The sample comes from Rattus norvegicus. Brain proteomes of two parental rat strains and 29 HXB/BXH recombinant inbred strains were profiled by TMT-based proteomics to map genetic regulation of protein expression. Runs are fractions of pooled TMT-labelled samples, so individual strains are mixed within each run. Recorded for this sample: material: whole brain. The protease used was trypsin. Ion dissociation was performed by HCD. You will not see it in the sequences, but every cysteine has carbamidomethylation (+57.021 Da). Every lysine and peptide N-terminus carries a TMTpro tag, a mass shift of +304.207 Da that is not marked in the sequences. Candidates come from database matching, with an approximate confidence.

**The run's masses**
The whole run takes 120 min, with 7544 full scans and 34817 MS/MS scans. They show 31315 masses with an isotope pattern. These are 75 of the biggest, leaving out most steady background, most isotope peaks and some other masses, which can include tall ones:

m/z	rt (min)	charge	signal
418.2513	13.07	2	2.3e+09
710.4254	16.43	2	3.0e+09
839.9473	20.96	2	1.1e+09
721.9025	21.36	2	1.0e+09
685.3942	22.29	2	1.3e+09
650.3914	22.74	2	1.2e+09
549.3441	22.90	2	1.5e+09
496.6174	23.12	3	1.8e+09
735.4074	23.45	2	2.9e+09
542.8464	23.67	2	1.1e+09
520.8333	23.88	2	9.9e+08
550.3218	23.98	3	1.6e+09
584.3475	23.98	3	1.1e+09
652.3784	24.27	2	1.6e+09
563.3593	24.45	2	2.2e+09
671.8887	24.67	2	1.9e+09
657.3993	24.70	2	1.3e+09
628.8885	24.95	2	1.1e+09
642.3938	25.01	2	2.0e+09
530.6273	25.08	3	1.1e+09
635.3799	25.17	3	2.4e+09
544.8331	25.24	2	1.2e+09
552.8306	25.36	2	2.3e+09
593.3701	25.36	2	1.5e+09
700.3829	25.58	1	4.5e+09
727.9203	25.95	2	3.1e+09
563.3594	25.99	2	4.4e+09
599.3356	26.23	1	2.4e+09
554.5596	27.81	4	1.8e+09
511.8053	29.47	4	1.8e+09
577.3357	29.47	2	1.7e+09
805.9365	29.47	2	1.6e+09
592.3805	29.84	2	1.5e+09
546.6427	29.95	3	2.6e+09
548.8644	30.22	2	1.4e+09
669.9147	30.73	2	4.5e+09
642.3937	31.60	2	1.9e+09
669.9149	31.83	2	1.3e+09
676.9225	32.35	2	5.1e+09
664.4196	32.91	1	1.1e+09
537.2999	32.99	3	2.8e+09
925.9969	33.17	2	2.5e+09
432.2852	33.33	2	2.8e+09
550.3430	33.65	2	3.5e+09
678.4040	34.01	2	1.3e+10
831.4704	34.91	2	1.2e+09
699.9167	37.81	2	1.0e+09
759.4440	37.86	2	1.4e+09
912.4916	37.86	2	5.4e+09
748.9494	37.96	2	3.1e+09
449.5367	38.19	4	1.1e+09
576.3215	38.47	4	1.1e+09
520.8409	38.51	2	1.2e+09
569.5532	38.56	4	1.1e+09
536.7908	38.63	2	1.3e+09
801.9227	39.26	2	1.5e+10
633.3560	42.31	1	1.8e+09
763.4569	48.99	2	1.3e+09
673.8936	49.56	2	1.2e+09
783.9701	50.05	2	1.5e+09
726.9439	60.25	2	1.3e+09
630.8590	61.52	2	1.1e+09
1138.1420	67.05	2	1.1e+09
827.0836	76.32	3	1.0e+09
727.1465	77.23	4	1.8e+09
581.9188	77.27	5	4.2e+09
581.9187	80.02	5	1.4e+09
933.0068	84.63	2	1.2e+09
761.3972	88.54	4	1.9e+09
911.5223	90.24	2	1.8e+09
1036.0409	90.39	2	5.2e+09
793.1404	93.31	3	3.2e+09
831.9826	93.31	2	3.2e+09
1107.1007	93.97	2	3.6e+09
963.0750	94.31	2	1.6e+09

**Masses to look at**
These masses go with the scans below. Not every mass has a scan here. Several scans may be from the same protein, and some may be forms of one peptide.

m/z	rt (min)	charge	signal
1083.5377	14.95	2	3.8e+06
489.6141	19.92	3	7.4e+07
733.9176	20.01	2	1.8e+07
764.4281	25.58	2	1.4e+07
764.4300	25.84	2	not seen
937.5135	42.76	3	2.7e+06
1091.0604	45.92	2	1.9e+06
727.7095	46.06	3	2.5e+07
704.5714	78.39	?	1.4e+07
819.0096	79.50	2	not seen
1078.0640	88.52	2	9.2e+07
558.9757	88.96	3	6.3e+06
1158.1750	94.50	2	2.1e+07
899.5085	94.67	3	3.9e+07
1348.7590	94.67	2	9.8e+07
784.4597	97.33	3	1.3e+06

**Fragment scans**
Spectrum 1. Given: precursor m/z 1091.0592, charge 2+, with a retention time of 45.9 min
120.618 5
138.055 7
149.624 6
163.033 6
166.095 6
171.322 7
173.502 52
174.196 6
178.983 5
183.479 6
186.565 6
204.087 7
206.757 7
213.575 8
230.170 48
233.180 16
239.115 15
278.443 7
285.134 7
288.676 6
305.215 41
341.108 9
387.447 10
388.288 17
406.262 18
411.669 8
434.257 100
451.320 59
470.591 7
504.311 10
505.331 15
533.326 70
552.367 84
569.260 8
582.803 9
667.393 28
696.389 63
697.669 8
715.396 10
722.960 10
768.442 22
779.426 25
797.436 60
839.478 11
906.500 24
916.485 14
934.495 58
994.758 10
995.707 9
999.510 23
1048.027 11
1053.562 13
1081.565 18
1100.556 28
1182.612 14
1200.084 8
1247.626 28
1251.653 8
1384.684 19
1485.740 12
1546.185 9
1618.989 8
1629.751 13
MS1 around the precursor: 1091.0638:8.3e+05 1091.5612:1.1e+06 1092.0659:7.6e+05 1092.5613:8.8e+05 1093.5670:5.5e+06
Possible peptides:
1. EVYTHFTCATDTK (99%)
Matched peaks:
120.618 5 n/a
138.055 7 n/a
149.624 6 n/a
163.033 6 n/a
166.095 6 n/a
171.322 7 n/a
173.502 52 n/a
174.196 6 n/a
178.983 5 n/a
183.479 6 n/a
186.565 6 n/a
204.087 7 n/a
206.757 7 n/a
213.575 8 n/a
230.170 48 n/a
233.180 16 n/a
239.115 15 internal-TH
278.443 7 n/a
285.134 7 internal-HF
288.676 6 n/a
305.215 41 tag ion
341.108 9 n/a
387.447 10 n/a
388.288 17 n/a
406.262 18 a1
411.669 8 n/a
434.257 100 b1
451.320 59 y1
470.591 7 n/a
504.311 10 n/a
505.331 15 a2
533.326 70 b2
552.367 84 y2
569.260 8 n/a
582.803 9 b7-H2O²⁺
667.393 28 y3
696.389 63 b3
697.669 8 n/a
715.396 10 n/a
722.960 10 n/a
768.442 22 y4
779.426 25 b4-H2O
797.436 60 b4
839.478 11 y5
906.500 24 a5
916.485 14 b5-H2O
934.495 58 b5
994.758 10 n/a
995.707 9 n/a
999.510 23 y6
1048.027 11 n/a
1053.562 13 a6
1081.565 18 b6
1100.556 28 y7
1182.612 14 b7
1200.084 8 n/a
1247.626 28 y8
1251.653 8 n/a
1384.684 19 y9
1485.740 12 y10
1546.185 9 n/a
1618.989 8 n/a
1629.751 13 b11

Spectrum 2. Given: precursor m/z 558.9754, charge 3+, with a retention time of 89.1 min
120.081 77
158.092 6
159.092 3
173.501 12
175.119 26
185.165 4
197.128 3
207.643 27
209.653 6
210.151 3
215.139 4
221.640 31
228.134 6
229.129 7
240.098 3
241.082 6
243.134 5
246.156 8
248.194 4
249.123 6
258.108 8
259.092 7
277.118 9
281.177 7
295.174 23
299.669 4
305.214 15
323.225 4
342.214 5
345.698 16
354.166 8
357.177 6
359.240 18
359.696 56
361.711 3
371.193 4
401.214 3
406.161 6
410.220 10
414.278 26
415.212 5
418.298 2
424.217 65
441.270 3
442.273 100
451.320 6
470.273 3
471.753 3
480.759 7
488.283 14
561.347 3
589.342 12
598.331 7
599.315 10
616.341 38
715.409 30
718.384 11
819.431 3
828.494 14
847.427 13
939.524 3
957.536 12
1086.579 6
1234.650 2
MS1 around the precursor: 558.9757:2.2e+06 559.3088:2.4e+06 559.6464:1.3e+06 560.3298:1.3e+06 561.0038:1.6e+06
Possible peptides:
1. HFEELVQELAR (99%)
Matched peaks:
120.081 77 immonium F
158.092 6 y1-NH3
159.092 3 n/a
173.501 12 n/a
175.119 26 y1
185.165 4 n/a
197.128 3 n/a
207.643 27 n/a
209.653 6 n/a
210.151 3 n/a
215.139 4 internal-EL-CO
221.640 31 b1²⁺
228.134 6 internal-VQ
229.129 7 y2-NH3
240.098 3 internal-QE-H2O
241.082 6 internal-EE-H2O
243.134 5 internal-EL
246.156 8 y2
248.194 4 n/a
249.123 6 internal-FE-CO
258.108 8 internal-QE
259.092 7 internal-EE
277.118 9 internal-FE
281.177 7 n/a
295.174 23 b2²⁺
299.669 4 y5-H2O²⁺
305.214 15 tag ion
323.225 4 n/a
342.214 5 y3-NH3
345.698 16 n/a
354.166 8 n/a
357.177 6 internal-VQE
359.240 18 y3
359.696 56 b3²⁺
361.711 3 n/a
371.193 4 internal-QEL
401.214 3 n/a
406.161 6 internal-FEE
410.220 10 n/a
414.278 26 a1
415.212 5 b4-H2O²⁺
418.298 2 n/a
424.217 65 b4²⁺
441.270 3 n/a
442.273 100 b1
451.320 6 n/a
470.273 3 y4-H2O
471.753 3 b5-H2O²⁺
480.759 7 b5²⁺
488.283 14 y4
561.347 3 a2
589.342 12 b2
598.331 7 y5-H2O
599.315 10 y5-NH3
616.341 38 y5
715.409 30 y6
718.384 11 b3
819.431 3 a4
828.494 14 y7
847.427 13 b4
939.524 3 y8-H2O
957.536 12 y8
1086.579 6 y9
1234.650 2 n/a

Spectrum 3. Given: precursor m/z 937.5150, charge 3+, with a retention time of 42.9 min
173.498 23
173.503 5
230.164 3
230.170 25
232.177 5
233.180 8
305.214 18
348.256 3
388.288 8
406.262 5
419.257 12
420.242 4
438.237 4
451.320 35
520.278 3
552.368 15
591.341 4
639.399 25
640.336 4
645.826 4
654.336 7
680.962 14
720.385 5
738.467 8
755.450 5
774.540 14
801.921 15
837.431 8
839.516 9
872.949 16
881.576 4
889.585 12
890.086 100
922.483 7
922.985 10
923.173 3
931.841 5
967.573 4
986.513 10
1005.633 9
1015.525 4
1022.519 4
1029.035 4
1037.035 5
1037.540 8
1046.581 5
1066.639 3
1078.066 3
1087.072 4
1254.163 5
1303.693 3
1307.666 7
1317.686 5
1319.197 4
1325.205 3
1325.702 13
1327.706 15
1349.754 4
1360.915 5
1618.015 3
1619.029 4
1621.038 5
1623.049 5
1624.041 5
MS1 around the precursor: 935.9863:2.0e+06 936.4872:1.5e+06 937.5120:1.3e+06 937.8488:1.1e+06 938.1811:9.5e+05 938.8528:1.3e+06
Possible peptides:
1. TGQEYRPGNPPTAAVQTVSTK (99%)
Matched peaks:
173.498 23 n/a
173.503 5 n/a
230.164 3 n/a
230.170 25 n/a
232.177 5 n/a
233.180 8 n/a
305.214 18 tag ion
348.256 3 n/a
388.288 8 n/a
406.262 5 b1
419.257 12 n/a
420.242 4 n/a
438.237 4 internal-PPTAA
451.320 35 y1
520.278 3 b6²⁺
552.368 15 y2
591.341 4 b3
639.399 25 y3
640.336 4 n/a
645.826 4 b9-NH3²⁺
654.336 7 b9²⁺
680.962 14 n/a
720.385 5 b4
738.467 8 y4
755.450 5 n/a
774.540 14 n/a
801.921 15 n/a
837.431 8 b13²⁺
839.516 9 y5
872.949 16 b14²⁺
881.576 4 n/a
889.585 12 n/a
890.086 100 n/a
922.483 7 b15²⁺
922.985 10 b15²⁺ 13C
923.173 3 n/a
931.841 5 precursor-NH3³⁺
967.573 4 y6
986.513 10 b16²⁺
1005.633 9 n/a
1015.525 4 n/a
1022.519 4 b6-NH3
1029.035 4 n/a
1037.035 5 b17²⁺
1037.540 8 b17²⁺ 13C
1046.581 5 n/a
1066.639 3 y7
1078.066 3 b18-NH3²⁺
1087.072 4 n/a
1254.163 5 n/a
1303.693 3 n/a
1307.666 7 b9
1317.686 5 n/a
1319.197 4 n/a
1325.205 3 n/a
1325.702 13 n/a
1327.706 15 n/a
1349.754 4 n/a
1360.915 5 n/a
1618.015 3 n/a
1619.029 4 n/a
1621.038 5 n/a
1623.049 5 n/a
1624.041 5 n/a

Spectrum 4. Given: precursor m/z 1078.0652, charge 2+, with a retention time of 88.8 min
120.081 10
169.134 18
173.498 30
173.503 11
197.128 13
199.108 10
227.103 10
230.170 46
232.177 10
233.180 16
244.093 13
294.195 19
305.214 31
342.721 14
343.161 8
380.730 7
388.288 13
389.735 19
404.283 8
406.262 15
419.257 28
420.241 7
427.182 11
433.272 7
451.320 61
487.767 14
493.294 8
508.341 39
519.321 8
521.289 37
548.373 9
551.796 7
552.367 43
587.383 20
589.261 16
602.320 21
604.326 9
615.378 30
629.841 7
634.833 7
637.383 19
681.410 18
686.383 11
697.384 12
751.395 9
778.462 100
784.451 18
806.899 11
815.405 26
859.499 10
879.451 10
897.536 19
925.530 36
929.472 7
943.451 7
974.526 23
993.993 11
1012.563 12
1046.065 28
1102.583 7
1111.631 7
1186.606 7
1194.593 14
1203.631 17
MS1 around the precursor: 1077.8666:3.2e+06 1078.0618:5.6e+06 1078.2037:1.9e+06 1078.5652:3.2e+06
Possible peptides:
1. TDM[Oxidation]FQTVDLFEGK (99%)
Matched peaks:
120.081 10 immonium F
169.134 18 n/a
173.498 30 n/a
173.503 11 n/a
197.128 13 n/a
199.108 10 n/a
227.103 10 n/a
230.170 46 n/a
232.177 10 n/a
233.180 16 n/a
244.093 13 n/a
294.195 19 n/a
305.214 31 tag ion
342.721 14 n/a
343.161 8 n/a
380.730 7 n/a
388.288 13 n/a
389.735 19 n/a
404.283 8 n/a
406.262 15 b1
419.257 28 n/a
420.241 7 n/a
427.182 11 n/a
433.272 7 n/a
451.320 61 y1
487.767 14 n/a
493.294 8 a2
508.341 39 y2
519.321 8 n/a
521.289 37 b2
548.373 9 n/a
551.796 7 n/a
552.367 43 n/a
587.383 20 n/a
589.261 16 n/a
602.320 21 n/a
604.326 9 b3-CH4SO
615.378 30 n/a
629.841 7 n/a
634.833 7 n/a
637.383 19 y3
681.410 18 n/a
686.383 11 n/a
697.384 12 n/a
751.395 9 b4-CH4SO
778.462 100 n/a
784.451 18 y4
806.899 11 n/a
815.405 26 n/a
859.499 10 n/a
879.451 10 b5-CH4SO
897.536 19 y5
925.530 36 n/a
929.472 7 n/a
943.451 7 b5
974.526 23 n/a
993.993 11 n/a
1012.563 12 y6
1046.065 28 precursor-CH4SO²⁺
1102.583 7 n/a
1111.631 7 y7
1186.606 7 n/a
1194.593 14 b8-CH4SO
1203.631 17 n/a

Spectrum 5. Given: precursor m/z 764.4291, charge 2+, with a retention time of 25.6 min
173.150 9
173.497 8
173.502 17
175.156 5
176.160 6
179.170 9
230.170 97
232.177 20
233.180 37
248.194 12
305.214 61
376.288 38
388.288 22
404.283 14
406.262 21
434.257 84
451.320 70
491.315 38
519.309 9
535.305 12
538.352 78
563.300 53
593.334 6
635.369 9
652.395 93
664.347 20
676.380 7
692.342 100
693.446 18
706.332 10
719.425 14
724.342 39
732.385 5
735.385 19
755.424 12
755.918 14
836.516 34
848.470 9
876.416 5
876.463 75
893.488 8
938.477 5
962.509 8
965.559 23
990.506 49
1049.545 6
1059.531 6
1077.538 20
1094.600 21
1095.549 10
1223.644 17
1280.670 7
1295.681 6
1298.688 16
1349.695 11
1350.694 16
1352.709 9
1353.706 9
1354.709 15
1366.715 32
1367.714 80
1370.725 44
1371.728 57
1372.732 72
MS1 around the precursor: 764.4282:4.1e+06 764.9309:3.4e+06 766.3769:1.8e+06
Possible peptides:
1. EEEALNSK (95%)
Matched peaks:
173.150 9 n/a
173.497 8 n/a
173.502 17 n/a
175.156 5 n/a
176.160 6 n/a
179.170 9 n/a
230.170 97 n/a
232.177 20 n/a
233.180 37 n/a
248.194 12 n/a
305.214 61 tag ion
376.288 38 n/a
388.288 22 n/a
404.283 14 n/a
406.262 21 a1
434.257 84 b1
451.320 70 y1
491.315 38 n/a
519.309 9 n/a
535.305 12 a2
538.352 78 y2
563.300 53 b2
593.334 6 n/a
635.369 9 y3-NH3
652.395 93 y3
664.347 20 a3
676.380 7 n/a
692.342 100 b3
693.446 18 n/a
706.332 10 n/a
719.425 14 n/a
724.342 39 n/a
732.385 5 n/a
735.385 19 n/a
755.424 12 precursor-H2O²⁺
755.918 14 precursor-NH3²⁺
836.516 34 y5
848.470 9 a5
876.416 5 n/a
876.463 75 b5
893.488 8 n/a
938.477 5 n/a
962.509 8 a6
965.559 23 y6
990.506 49 b6
1049.545 6 a7
1059.531 6 b7-H2O
1077.538 20 b7
1094.600 21 y7
1095.549 10 n/a
1223.644 17 n/a
1280.670 7 n/a
1295.681 6 n/a
1298.688 16 n/a
1349.695 11 n/a
1350.694 16 n/a
1352.709 9 n/a
1353.706 9 n/a
1354.709 15 n/a
1366.715 32 n/a
1367.714 80 n/a
1370.725 44 n/a
1371.728 57 n/a
1372.732 72 n/a

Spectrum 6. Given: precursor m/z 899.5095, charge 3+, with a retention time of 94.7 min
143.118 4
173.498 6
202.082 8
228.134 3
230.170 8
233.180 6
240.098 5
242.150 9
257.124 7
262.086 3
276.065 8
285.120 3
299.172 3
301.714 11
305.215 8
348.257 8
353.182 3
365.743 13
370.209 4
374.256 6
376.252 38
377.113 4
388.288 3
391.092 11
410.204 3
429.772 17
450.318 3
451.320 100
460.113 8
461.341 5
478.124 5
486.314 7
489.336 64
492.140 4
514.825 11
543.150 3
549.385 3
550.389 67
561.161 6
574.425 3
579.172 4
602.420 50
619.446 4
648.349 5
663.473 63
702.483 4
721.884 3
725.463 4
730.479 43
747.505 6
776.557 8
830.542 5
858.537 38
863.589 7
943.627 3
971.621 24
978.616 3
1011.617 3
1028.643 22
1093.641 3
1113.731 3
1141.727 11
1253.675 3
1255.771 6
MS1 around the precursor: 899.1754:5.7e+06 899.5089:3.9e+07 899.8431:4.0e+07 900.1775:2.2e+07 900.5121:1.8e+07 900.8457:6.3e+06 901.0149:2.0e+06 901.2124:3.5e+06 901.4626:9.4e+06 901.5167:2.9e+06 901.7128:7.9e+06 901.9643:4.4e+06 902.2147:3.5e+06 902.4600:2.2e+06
Possible peptides:
1. AILQQLGLNSTCDDSILVK (99%)
Matched peaks:
143.118 4 n/a
173.498 6 n/a
202.082 8 internal-NS
228.134 3 internal-LN
230.170 8 n/a
233.180 6 n/a
240.098 5 n/a
242.150 9 internal-LQ
257.124 7 internal-QQ
262.086 3 internal-TC
276.065 8 internal-CD
285.120 3 n/a
299.172 3 internal-QLG
301.714 11 n/a
305.215 8 tag ion
348.257 8 a1
353.182 3 n/a
365.743 13 n/a
370.209 4 internal-LQQ
374.256 6 n/a
376.252 38 b1
377.113 4 internal-TCD
388.288 3 n/a
391.092 11 internal-CDD
410.204 3 n/a
429.772 17 n/a
450.318 3 n/a
451.320 100 y1
460.113 8 n/a
461.341 5 a2
478.124 5 internal-CDDS
486.314 7 n/a
489.336 64 b2
492.140 4 internal-TCDD
514.825 11 n/a
543.150 3 n/a
549.385 3 n/a
550.389 67 y2
561.161 6 n/a
574.425 3 a3
579.172 4 n/a
602.420 50 b3
619.446 4 n/a
648.349 5 n/a
663.473 63 y3
702.483 4 a4
721.884 3 n/a
725.463 4 n/a
730.479 43 b4
747.505 6 n/a
776.557 8 y4
830.542 5 a5
858.537 38 b5
863.589 7 y5
943.627 3 a6
971.621 24 b6
978.616 3 y6
1011.617 3 b7-NH3
1028.643 22 b7
1093.641 3 y7
1113.731 3 a8
1141.727 11 b8
1253.675 3 y8
1255.771 6 b9

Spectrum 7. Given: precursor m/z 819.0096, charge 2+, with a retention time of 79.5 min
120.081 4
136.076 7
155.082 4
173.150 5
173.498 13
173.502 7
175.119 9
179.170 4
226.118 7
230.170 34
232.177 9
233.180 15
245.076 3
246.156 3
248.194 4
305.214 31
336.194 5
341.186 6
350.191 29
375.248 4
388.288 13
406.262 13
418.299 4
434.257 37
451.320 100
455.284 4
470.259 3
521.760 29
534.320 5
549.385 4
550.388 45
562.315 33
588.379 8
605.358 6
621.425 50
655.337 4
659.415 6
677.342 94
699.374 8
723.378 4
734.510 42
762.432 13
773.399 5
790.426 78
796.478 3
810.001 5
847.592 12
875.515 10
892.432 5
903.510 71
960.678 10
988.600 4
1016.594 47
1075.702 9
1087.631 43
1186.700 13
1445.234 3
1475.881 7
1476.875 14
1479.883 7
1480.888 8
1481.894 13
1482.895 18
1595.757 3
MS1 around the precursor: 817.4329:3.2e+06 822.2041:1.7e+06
Possible peptides:
1. EQDLILAVK (99%)
Matched peaks:
120.081 4 n/a
136.076 7 n/a
155.082 4 n/a
173.150 5 n/a
173.498 13 n/a
173.502 7 n/a
175.119 9 n/a
179.170 4 n/a
226.118 7 n/a
230.170 34 n/a
232.177 9 n/a
233.180 15 n/a
245.076 3 n/a
246.156 3 n/a
248.194 4 n/a
305.214 31 tag ion
336.194 5 n/a
341.186 6 n/a
350.191 29 n/a
375.248 4 n/a
388.288 13 n/a
406.262 13 a1
418.299 4 n/a
434.257 37 b1
451.320 100 y1
455.284 4 internal-DLIL
470.259 3 internal-QDLI
521.760 29 n/a
534.320 5 a2
549.385 4 n/a
550.388 45 y2
562.315 33 b2
588.379 8 n/a
605.358 6 n/a
621.425 50 y3
655.337 4 n/a
659.415 6 n/a
677.342 94 b3
699.374 8 n/a
723.378 4 n/a
734.510 42 y4
762.432 13 a4
773.399 5 b4-NH3
790.426 78 b4
796.478 3 n/a
810.001 5 precursor-H2O²⁺
847.592 12 y5
875.515 10 a5
892.432 5 n/a
903.510 71 b5
960.678 10 y6
988.600 4 a6
1016.594 47 b6
1075.702 9 y7
1087.631 43 b7
1186.700 13 b8
1445.234 3 n/a
1475.881 7 n/a
1476.875 14 n/a
1479.883 7 n/a
1480.888 8 n/a
1481.894 13 n/a
1482.895 18 n/a
1595.757 3 n/a

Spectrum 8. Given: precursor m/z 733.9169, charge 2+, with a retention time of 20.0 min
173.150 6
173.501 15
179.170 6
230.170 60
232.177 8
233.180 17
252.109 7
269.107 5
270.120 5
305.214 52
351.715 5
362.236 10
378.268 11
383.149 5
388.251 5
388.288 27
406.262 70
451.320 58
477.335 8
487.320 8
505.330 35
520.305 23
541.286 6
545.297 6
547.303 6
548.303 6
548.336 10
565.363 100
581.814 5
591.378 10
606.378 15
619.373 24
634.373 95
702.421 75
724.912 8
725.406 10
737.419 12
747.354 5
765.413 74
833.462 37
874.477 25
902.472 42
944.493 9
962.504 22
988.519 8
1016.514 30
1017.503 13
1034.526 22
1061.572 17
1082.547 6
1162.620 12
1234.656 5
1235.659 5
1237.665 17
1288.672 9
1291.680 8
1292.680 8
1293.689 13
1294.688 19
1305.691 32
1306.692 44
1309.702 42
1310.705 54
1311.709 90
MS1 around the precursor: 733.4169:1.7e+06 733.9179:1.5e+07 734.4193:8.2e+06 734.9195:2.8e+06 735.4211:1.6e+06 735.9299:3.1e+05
Possible peptides:
1. TVEMHNK (99%)
Matched peaks:
173.150 6 n/a
173.501 15 n/a
179.170 6 n/a
230.170 60 n/a
232.177 8 n/a
233.180 17 n/a
252.109 7 internal-HN
269.107 5 internal-MH
270.120 5 n/a
305.214 52 tag ion
351.715 5 n/a
362.236 10 n/a
378.268 11 a1
383.149 5 internal-MHN
388.251 5 n/a
388.288 27 n/a
406.262 70 b1
451.320 58 y1
477.335 8 a2
487.320 8 b2-H2O
505.330 35 b2
520.305 23 n/a
541.286 6 n/a
545.297 6 n/a
547.303 6 n/a
548.303 6 n/a
548.336 10 y2-NH3
565.363 100 y2
581.814 5 n/a
591.378 10 n/a
606.378 15 a3
619.373 24 n/a
634.373 95 b3
702.421 75 y3
724.912 8 precursor-H2O²⁺
725.406 10 precursor-NH3²⁺
737.419 12 a4
747.354 5 n/a
765.413 74 b4
833.462 37 y4
874.477 25 a5
902.472 42 b5
944.493 9 y5-H2O
962.504 22 y5
988.519 8 a6
1016.514 30 b6
1017.503 13 n/a
1034.526 22 n/a
1061.572 17 y6
1082.547 6 n/a
1162.620 12 n/a
1234.656 5 n/a
1235.659 5 n/a
1237.665 17 n/a
1288.672 9 n/a
1291.680 8 n/a
1292.680 8 n/a
1293.689 13 n/a
1294.688 19 n/a
1305.691 32 n/a
1306.692 44 n/a
1309.702 42 n/a
1310.705 54 n/a
1311.709 90 n/a

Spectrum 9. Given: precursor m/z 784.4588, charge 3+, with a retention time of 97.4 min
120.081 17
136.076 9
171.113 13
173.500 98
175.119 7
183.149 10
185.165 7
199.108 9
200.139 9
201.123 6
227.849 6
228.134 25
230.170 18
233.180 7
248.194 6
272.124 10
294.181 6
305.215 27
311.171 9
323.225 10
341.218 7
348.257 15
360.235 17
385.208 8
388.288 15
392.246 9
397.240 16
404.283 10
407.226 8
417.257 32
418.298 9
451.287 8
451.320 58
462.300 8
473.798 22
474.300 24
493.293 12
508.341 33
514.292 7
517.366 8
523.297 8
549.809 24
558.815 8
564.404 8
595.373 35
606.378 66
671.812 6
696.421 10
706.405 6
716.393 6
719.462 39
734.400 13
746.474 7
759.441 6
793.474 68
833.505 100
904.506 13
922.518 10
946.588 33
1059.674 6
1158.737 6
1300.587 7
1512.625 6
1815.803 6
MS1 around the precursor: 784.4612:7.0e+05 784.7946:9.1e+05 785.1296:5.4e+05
Possible peptides:
1. STIINILVGDVEPTSGK (99%)
Matched peaks:
120.081 17 n/a
136.076 9 n/a
171.113 13 internal-PT-CO
173.500 98 n/a
175.119 7 n/a
183.149 10 n/a
185.165 7 n/a
199.108 9 internal-PT
200.139 9 internal-IN-CO
201.123 6 n/a
227.849 6 n/a
228.134 25 internal-IN
230.170 18 n/a
233.180 7 n/a
248.194 6 n/a
272.124 10 internal-VGD
294.181 6 n/a
305.215 27 tag ion
311.171 9 n/a
323.225 10 n/a
341.218 7 internal-IIN
348.257 15 n/a
360.235 17 n/a
385.208 8 internal-LVGD
388.288 15 n/a
392.246 9 b1
397.240 16 y5²⁺
404.283 10 n/a
407.226 8 n/a
417.257 32 n/a
418.298 9 n/a
451.287 8 n/a
451.320 58 y1
462.300 8 n/a
473.798 22 n/a
474.300 24 n/a
493.293 12 b2
508.341 33 y2
514.292 7 n/a
517.366 8 n/a
523.297 8 n/a
549.809 24 n/a
558.815 8 n/a
564.404 8 n/a
595.373 35 y3
606.378 66 b3
671.812 6 n/a
696.421 10 y4
706.405 6 n/a
716.393 6 n/a
719.462 39 b4
734.400 13 n/a
746.474 7 n/a
759.441 6 n/a
793.474 68 y5
833.505 100 b5
904.506 13 y6-H2O
922.518 10 y6
946.588 33 b6
1059.674 6 b7
1158.737 6 b8
1300.587 7 n/a
1512.625 6 n/a
1815.803 6 n/a

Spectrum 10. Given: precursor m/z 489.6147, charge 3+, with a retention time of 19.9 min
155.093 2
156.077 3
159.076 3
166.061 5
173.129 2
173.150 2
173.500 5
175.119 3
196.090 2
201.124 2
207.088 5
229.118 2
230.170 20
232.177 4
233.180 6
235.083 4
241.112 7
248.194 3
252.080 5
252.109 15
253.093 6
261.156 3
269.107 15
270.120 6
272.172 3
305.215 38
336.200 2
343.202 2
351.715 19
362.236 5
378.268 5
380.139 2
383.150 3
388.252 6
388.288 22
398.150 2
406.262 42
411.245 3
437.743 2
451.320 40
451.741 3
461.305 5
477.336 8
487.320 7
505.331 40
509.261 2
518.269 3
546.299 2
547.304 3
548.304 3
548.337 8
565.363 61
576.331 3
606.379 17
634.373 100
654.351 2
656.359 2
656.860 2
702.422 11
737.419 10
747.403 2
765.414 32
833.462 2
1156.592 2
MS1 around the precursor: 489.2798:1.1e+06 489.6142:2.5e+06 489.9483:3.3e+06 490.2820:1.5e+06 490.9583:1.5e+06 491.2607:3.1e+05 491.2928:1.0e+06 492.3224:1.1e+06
The same neutral mass as scan 8, in a different charge state and at about the same time. The peaks in common include scan 8's b1, b2, b3, b4, y1, y2, y3 and y4.
Possible peptides:
1. TVEMHNK (99%)
Matched peaks:
155.093 2 n/a
156.077 3 n/a
159.076 3 n/a
166.061 5 n/a
173.129 2 n/a
173.150 2 n/a
173.500 5 n/a
175.119 3 n/a
196.090 2 n/a
201.124 2 internal-VE-CO
207.088 5 n/a
229.118 2 internal-VE
230.170 20 n/a
232.177 4 n/a
233.180 6 n/a
235.083 4 n/a
241.112 7 internal-MH-CO
248.194 3 n/a
252.080 5 n/a
252.109 15 internal-HN
253.093 6 n/a
261.156 3 n/a
269.107 15 internal-MH
270.120 6 n/a
272.172 3 n/a
305.215 38 tag ion
336.200 2 n/a
343.202 2 y3-NH3²⁺
351.715 19 y3²⁺
362.236 5 n/a
378.268 5 a1
380.139 2 internal-EMH-H2O
383.150 3 internal-MHN
388.252 6 n/a
388.288 22 n/a
398.150 2 internal-EMH
406.262 42 b1
411.245 3 n/a
437.743 2 n/a
451.320 40 y1
451.741 3 b5²⁺
461.305 5 n/a
477.336 8 a2
487.320 7 b2-H2O
505.331 40 b2
509.261 2 n/a
518.269 3 n/a
546.299 2 n/a
547.304 3 n/a
548.304 3 n/a
548.337 8 y2-NH3
565.363 61 y2
576.331 3 n/a
606.379 17 a3
634.373 100 b3
654.351 2 n/a
656.359 2 n/a
656.860 2 n/a
702.422 11 y3
737.419 10 a4
747.403 2 b4-H2O
765.414 32 b4
833.462 2 y4
1156.592 2 n/a

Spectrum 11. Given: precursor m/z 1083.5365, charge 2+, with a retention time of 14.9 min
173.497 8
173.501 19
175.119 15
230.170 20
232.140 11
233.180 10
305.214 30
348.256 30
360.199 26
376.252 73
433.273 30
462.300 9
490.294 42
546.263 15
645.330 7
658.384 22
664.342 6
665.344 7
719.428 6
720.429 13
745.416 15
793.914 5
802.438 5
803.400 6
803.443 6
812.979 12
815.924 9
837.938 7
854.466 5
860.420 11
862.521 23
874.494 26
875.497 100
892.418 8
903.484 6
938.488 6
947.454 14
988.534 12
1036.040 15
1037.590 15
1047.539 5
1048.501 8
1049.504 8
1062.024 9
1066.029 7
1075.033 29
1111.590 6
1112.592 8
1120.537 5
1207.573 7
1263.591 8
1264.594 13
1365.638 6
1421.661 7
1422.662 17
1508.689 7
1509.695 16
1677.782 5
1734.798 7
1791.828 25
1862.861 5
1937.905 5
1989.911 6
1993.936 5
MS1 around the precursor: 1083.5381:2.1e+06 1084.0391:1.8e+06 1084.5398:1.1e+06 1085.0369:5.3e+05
Possible peptides:
1. AGGPASGTGSATSGGTVGEQGR (99%)
Matched peaks:
173.497 8 n/a
173.501 19 n/a
175.119 15 y1
230.170 20 n/a
232.140 11 y2
233.180 10 n/a
305.214 30 tag ion
348.256 30 a1
360.199 26 y3
376.252 73 b1
433.273 30 b2
462.300 9 a3
490.294 42 b3
546.263 15 y5
645.330 7 y6
658.384 22 b5
664.342 6 n/a
665.344 7 n/a
719.428 6 n/a
720.429 13 n/a
745.416 15 b6
793.914 5 n/a
802.438 5 b7
803.400 6 y8
803.443 6 n/a
812.979 12 n/a
815.924 9 n/a
837.938 7 n/a
854.466 5 n/a
860.420 11 y9
862.521 23 n/a
874.494 26 n/a
875.497 100 n/a
892.418 8 n/a
903.484 6 b8
938.488 6 n/a
947.454 14 y10
988.534 12 n/a
1036.040 15 n/a
1037.590 15 n/a
1047.539 5 b10
1048.501 8 y11
1049.504 8 y11 13C
1062.024 9 n/a
1066.029 7 n/a
1075.033 29 precursor-NH3²⁺
1111.590 6 n/a
1112.592 8 n/a
1120.537 5 n/a
1207.573 7 n/a
1263.591 8 y14
1264.594 13 y14 13C
1365.638 6 n/a
1421.661 7 y16
1422.662 17 n/a
1508.689 7 y17
1509.695 16 n/a
1677.782 5 n/a
1734.798 7 n/a
1791.828 25 n/a
1862.861 5 n/a
1937.905 5 n/a
1989.911 6 n/a
1993.936 5 n/a

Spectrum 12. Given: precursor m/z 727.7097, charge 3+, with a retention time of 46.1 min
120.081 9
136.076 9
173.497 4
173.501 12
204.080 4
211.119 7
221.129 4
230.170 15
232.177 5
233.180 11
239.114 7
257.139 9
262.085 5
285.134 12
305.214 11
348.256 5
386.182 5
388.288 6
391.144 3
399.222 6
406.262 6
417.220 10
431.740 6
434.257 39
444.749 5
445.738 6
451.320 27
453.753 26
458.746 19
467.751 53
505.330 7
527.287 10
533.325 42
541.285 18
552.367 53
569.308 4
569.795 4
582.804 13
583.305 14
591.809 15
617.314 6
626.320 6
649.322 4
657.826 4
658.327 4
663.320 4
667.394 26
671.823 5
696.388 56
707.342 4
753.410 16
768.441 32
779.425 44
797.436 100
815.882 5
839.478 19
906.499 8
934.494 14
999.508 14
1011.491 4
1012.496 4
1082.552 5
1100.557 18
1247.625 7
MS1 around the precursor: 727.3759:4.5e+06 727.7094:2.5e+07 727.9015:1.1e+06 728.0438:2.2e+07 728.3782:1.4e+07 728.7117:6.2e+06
Same neutral mass as scan 1, at another charge and at about the same time. Shared peaks include that scan's y1, y2, y3, y4, y5, y6, y7 and y8.
Possible peptides:
1. EVYTHFTCATDTK (99%)
Matched peaks:
120.081 9 immonium F
136.076 9 immonium Y
173.497 4 n/a
173.501 12 n/a
204.080 4 n/a
211.119 7 internal-TH-CO
221.129 4 n/a
230.170 15 n/a
232.177 5 n/a
233.180 11 n/a
239.114 7 internal-TH
257.139 9 internal-HF-CO
262.085 5 internal-TC
285.134 12 internal-HF
305.214 11 tag ion
348.256 5 n/a
386.182 5 internal-THF
388.288 6 n/a
391.144 3 n/a
399.222 6 n/a
406.262 6 a1
417.220 10 n/a
431.740 6 n/a
434.257 39 b1
444.749 5 n/a
445.738 6 n/a
451.320 27 y1
453.753 26 n/a
458.746 19 b5-H2O²⁺
467.751 53 b5²⁺
505.330 7 a2
527.287 10 n/a
533.325 42 b2
541.285 18 b6²⁺
552.367 53 y2
569.308 4 n/a
569.795 4 n/a
582.804 13 b7-H2O²⁺
583.305 14 b7-H2O²⁺ 13C
591.809 15 b7²⁺
617.314 6 n/a
626.320 6 n/a
649.322 4 n/a
657.826 4 n/a
658.327 4 n/a
663.320 4 n/a
667.394 26 y3
671.823 5 b8²⁺
696.388 56 b3
707.342 4 b9²⁺
753.410 16 n/a
768.441 32 y4
779.425 44 b4-H2O
797.436 100 b4
815.882 5 n/a
839.478 19 y5
906.499 8 a5
934.494 14 b5
999.508 14 y6
1011.491 4 n/a
1012.496 4 n/a
1082.552 5 y7-H2O
1100.557 18 y7
1247.625 7 y8

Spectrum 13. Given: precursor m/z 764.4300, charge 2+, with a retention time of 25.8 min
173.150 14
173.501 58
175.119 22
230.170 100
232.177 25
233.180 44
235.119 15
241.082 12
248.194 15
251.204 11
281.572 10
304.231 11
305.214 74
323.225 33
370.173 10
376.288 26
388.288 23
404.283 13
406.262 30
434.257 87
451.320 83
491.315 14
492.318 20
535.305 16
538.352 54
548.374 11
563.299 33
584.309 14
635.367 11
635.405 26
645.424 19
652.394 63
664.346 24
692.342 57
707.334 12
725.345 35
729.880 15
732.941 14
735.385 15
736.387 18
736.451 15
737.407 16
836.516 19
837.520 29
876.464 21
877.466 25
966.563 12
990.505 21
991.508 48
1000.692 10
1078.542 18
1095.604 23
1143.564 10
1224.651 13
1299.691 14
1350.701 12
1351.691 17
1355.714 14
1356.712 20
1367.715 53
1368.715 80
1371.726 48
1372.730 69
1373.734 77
Same precursor as scan 5 and at about the same time. Recurring here: that scan's b2, b3, b5, b6, y1, y2, y3 and y5.
Possible peptides:
1. EEEALNSK (98%)
Matched peaks:
173.150 14 n/a
173.501 58 n/a
175.119 22 n/a
230.170 100 n/a
232.177 25 n/a
233.180 44 n/a
235.119 15 n/a
241.082 12 n/a
248.194 15 n/a
251.204 11 n/a
281.572 10 n/a
304.231 11 n/a
305.214 74 tag ion
323.225 33 n/a
370.173 10 n/a
376.288 26 n/a
388.288 23 n/a
404.283 13 n/a
406.262 30 a1
434.257 87 b1
451.320 83 y1
491.315 14 n/a
492.318 20 n/a
535.305 16 a2
538.352 54 y2
548.374 11 n/a
563.299 33 b2
584.309 14 n/a
635.367 11 y3-NH3
635.405 26 n/a
645.424 19 n/a
652.394 63 y3
664.346 24 a3
692.342 57 b3
707.334 12 n/a
725.345 35 n/a
729.880 15 n/a
732.941 14 n/a
735.385 15 n/a
736.387 18 n/a
736.451 15 n/a
737.407 16 n/a
836.516 19 y5
837.520 29 n/a
876.464 21 b5
877.466 25 n/a
966.563 12 n/a
990.505 21 b6
991.508 48 n/a
1000.692 10 n/a
1078.542 18 n/a
1095.604 23 n/a
1143.564 10 n/a
1224.651 13 n/a
1299.691 14 n/a
1350.701 12 n/a
1351.691 17 n/a
1355.714 14 n/a
1356.712 20 n/a
1367.715 53 n/a
1368.715 80 n/a
1371.726 48 n/a
1372.730 69 n/a
1373.734 77 n/a

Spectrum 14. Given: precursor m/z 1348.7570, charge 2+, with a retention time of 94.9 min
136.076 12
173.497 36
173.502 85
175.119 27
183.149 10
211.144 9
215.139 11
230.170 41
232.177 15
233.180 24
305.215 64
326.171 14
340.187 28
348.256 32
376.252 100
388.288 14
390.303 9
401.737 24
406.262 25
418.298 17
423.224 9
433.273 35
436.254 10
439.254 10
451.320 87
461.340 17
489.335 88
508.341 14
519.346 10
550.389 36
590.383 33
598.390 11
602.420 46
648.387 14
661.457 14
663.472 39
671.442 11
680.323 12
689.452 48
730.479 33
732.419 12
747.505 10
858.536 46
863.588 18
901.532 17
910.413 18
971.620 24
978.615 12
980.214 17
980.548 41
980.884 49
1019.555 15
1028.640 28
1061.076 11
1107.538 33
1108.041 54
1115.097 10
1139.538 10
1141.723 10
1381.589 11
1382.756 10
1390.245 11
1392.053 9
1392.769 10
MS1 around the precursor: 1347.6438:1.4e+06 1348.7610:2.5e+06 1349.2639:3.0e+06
Same neutral mass as scan 6, in a different charge state and at about the same time. Recurring here: scan 6's b6, b7, b8, y1, y2, y3, y5 and y6.
Possible peptides:
1. AILQQLGLNSTCDDSILVK (99%)
Matched peaks:
136.076 12 n/a
173.497 36 n/a
173.502 85 n/a
175.119 27 n/a
183.149 10 n/a
211.144 9 n/a
215.139 11 n/a
230.170 41 n/a
232.177 15 n/a
233.180 24 n/a
305.215 64 tag ion
326.171 14 n/a
340.187 28 n/a
348.256 32 a1
376.252 100 b1
388.288 14 n/a
390.303 9 n/a
401.737 24 n/a
406.262 25 n/a
418.298 17 n/a
423.224 9 n/a
433.273 35 n/a
436.254 10 n/a
439.254 10 n/a
451.320 87 y1
461.340 17 a2
489.335 88 b2
508.341 14 n/a
519.346 10 n/a
550.389 36 y2
590.383 33 n/a
598.390 11 n/a
602.420 46 b3
648.387 14 n/a
661.457 14 n/a
663.472 39 y3
671.442 11 n/a
680.323 12 n/a
689.452 48 n/a
730.479 33 b4
732.419 12 n/a
747.505 10 n/a
858.536 46 b5
863.588 18 y5
901.532 17 n/a
910.413 18 n/a
971.620 24 b6
978.615 12 y6
980.214 17 n/a
980.548 41 n/a
980.884 49 n/a
1019.555 15 n/a
1028.640 28 b7
1061.076 11 n/a
1107.538 33 n/a
1108.041 54 n/a
1115.097 10 n/a
1139.538 10 n/a
1141.723 10 b8
1381.589 11 n/a
1382.756 10 n/a
1390.245 11 n/a
1392.053 9 n/a
1392.769 10 n/a

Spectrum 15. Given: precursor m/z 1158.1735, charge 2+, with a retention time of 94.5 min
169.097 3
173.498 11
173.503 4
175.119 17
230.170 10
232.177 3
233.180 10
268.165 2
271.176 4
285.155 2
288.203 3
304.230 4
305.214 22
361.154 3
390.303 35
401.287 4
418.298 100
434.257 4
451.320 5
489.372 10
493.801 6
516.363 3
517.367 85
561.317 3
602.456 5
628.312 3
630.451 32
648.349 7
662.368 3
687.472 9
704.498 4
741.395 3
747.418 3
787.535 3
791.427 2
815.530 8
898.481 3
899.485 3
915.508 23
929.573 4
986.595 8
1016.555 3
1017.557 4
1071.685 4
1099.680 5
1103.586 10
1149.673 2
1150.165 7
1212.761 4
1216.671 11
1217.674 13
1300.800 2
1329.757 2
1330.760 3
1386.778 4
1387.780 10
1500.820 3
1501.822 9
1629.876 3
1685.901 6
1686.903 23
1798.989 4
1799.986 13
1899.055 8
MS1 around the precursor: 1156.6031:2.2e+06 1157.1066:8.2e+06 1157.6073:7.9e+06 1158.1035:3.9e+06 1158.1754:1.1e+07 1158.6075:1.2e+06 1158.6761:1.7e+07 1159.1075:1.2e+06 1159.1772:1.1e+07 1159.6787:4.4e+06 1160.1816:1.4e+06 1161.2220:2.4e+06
Possible peptides:
1. LVIGQNGILSTPAVSCIIR (99%)
Matched peaks:
169.097 3 internal-PA
173.498 11 n/a
173.503 4 n/a
175.119 17 y1
230.170 10 n/a
232.177 3 n/a
233.180 10 n/a
268.165 2 internal-PAV
271.176 4 y2-NH3
285.155 2 internal-NGI
288.203 3 y2
304.230 4 n/a
305.214 22 tag ion
361.154 3 internal-SCI
390.303 35 a1
401.287 4 y3
418.298 100 b1
434.257 4 n/a
451.320 5 n/a
489.372 10 a2
493.801 6 n/a
516.363 3 n/a
517.367 85 b2
561.317 3 y4
602.456 5 a3
628.312 3 internal-PAVSCI
630.451 32 b3
648.349 7 y5
662.368 3 n/a
687.472 9 b4
704.498 4 n/a
741.395 3 n/a
747.418 3 y6
787.535 3 a5
791.427 2 n/a
815.530 8 b5
898.481 3 y8-NH3
899.485 3 y8-NH3 13C
915.508 23 y8
929.573 4 b6
986.595 8 b7
1016.555 3 y9
1017.557 4 y9 13C
1071.685 4 a8
1099.680 5 b8
1103.586 10 y10
1149.673 2 n/a
1150.165 7 n/a
1212.761 4 b9
1216.671 11 y11
1217.674 13 y11 13C
1300.800 2 n/a
1329.757 2 y12
1330.760 3 y12 13C
1386.778 4 y13
1387.780 10 n/a
1500.820 3 y14
1501.822 9 n/a
1629.876 3 n/a
1685.901 6 y16
1686.903 23 n/a
1798.989 4 y17
1799.986 13 n/a
1899.055 8 n/a

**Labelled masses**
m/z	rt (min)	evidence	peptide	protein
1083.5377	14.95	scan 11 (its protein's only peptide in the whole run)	AGGPASGTGSATSGGTVGEQGR	Gjc2 (rests on one peptide)
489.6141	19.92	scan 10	TVEMHNK	Hk1
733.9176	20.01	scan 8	TVEMHNK	Hk1
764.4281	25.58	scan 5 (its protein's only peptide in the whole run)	EEEALNSK	Stn1 (rests on one peptide)
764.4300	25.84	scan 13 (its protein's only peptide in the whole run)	EEEALNSK	Stn1 (rests on one peptide)
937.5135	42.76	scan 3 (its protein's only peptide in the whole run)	TGQEYRPGNPPTAAVQTVSTK	Eprs1 (rests on one peptide)
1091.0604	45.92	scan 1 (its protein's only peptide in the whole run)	EVYTHFTCATDTK	Gnai3 (rests on one peptide)
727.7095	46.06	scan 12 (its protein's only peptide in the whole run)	EVYTHFTCATDTK	Gnai3 (rests on one peptide)
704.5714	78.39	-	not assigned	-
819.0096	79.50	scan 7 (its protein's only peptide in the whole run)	EQDLILAVK	Caskin2 (rests on one peptide)
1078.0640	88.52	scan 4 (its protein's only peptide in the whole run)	TDM[Oxidation]FQTVDLFEGK	Tagln (rests on one peptide)
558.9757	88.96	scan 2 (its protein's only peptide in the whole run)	HFEELVQELAR	Shroom1 (rests on one peptide)
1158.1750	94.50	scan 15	LVIGQNGILSTPAVSCIIR	Pgm1
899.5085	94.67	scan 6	AILQQLGLNSTCDDSILVK	Hk1
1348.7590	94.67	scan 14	AILQQLGLNSTCDDSILVK	Hk1
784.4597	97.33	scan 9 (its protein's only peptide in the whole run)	STIINILVGDVEPTSGK	Abca5 (rests on one peptide)

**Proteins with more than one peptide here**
- Scans 6, 8, 10 and 14: 2 peptides of Hexokinase-1 (Hk1, P05708). These scans cover residues 552-558 and 802-820 of its 918 residues.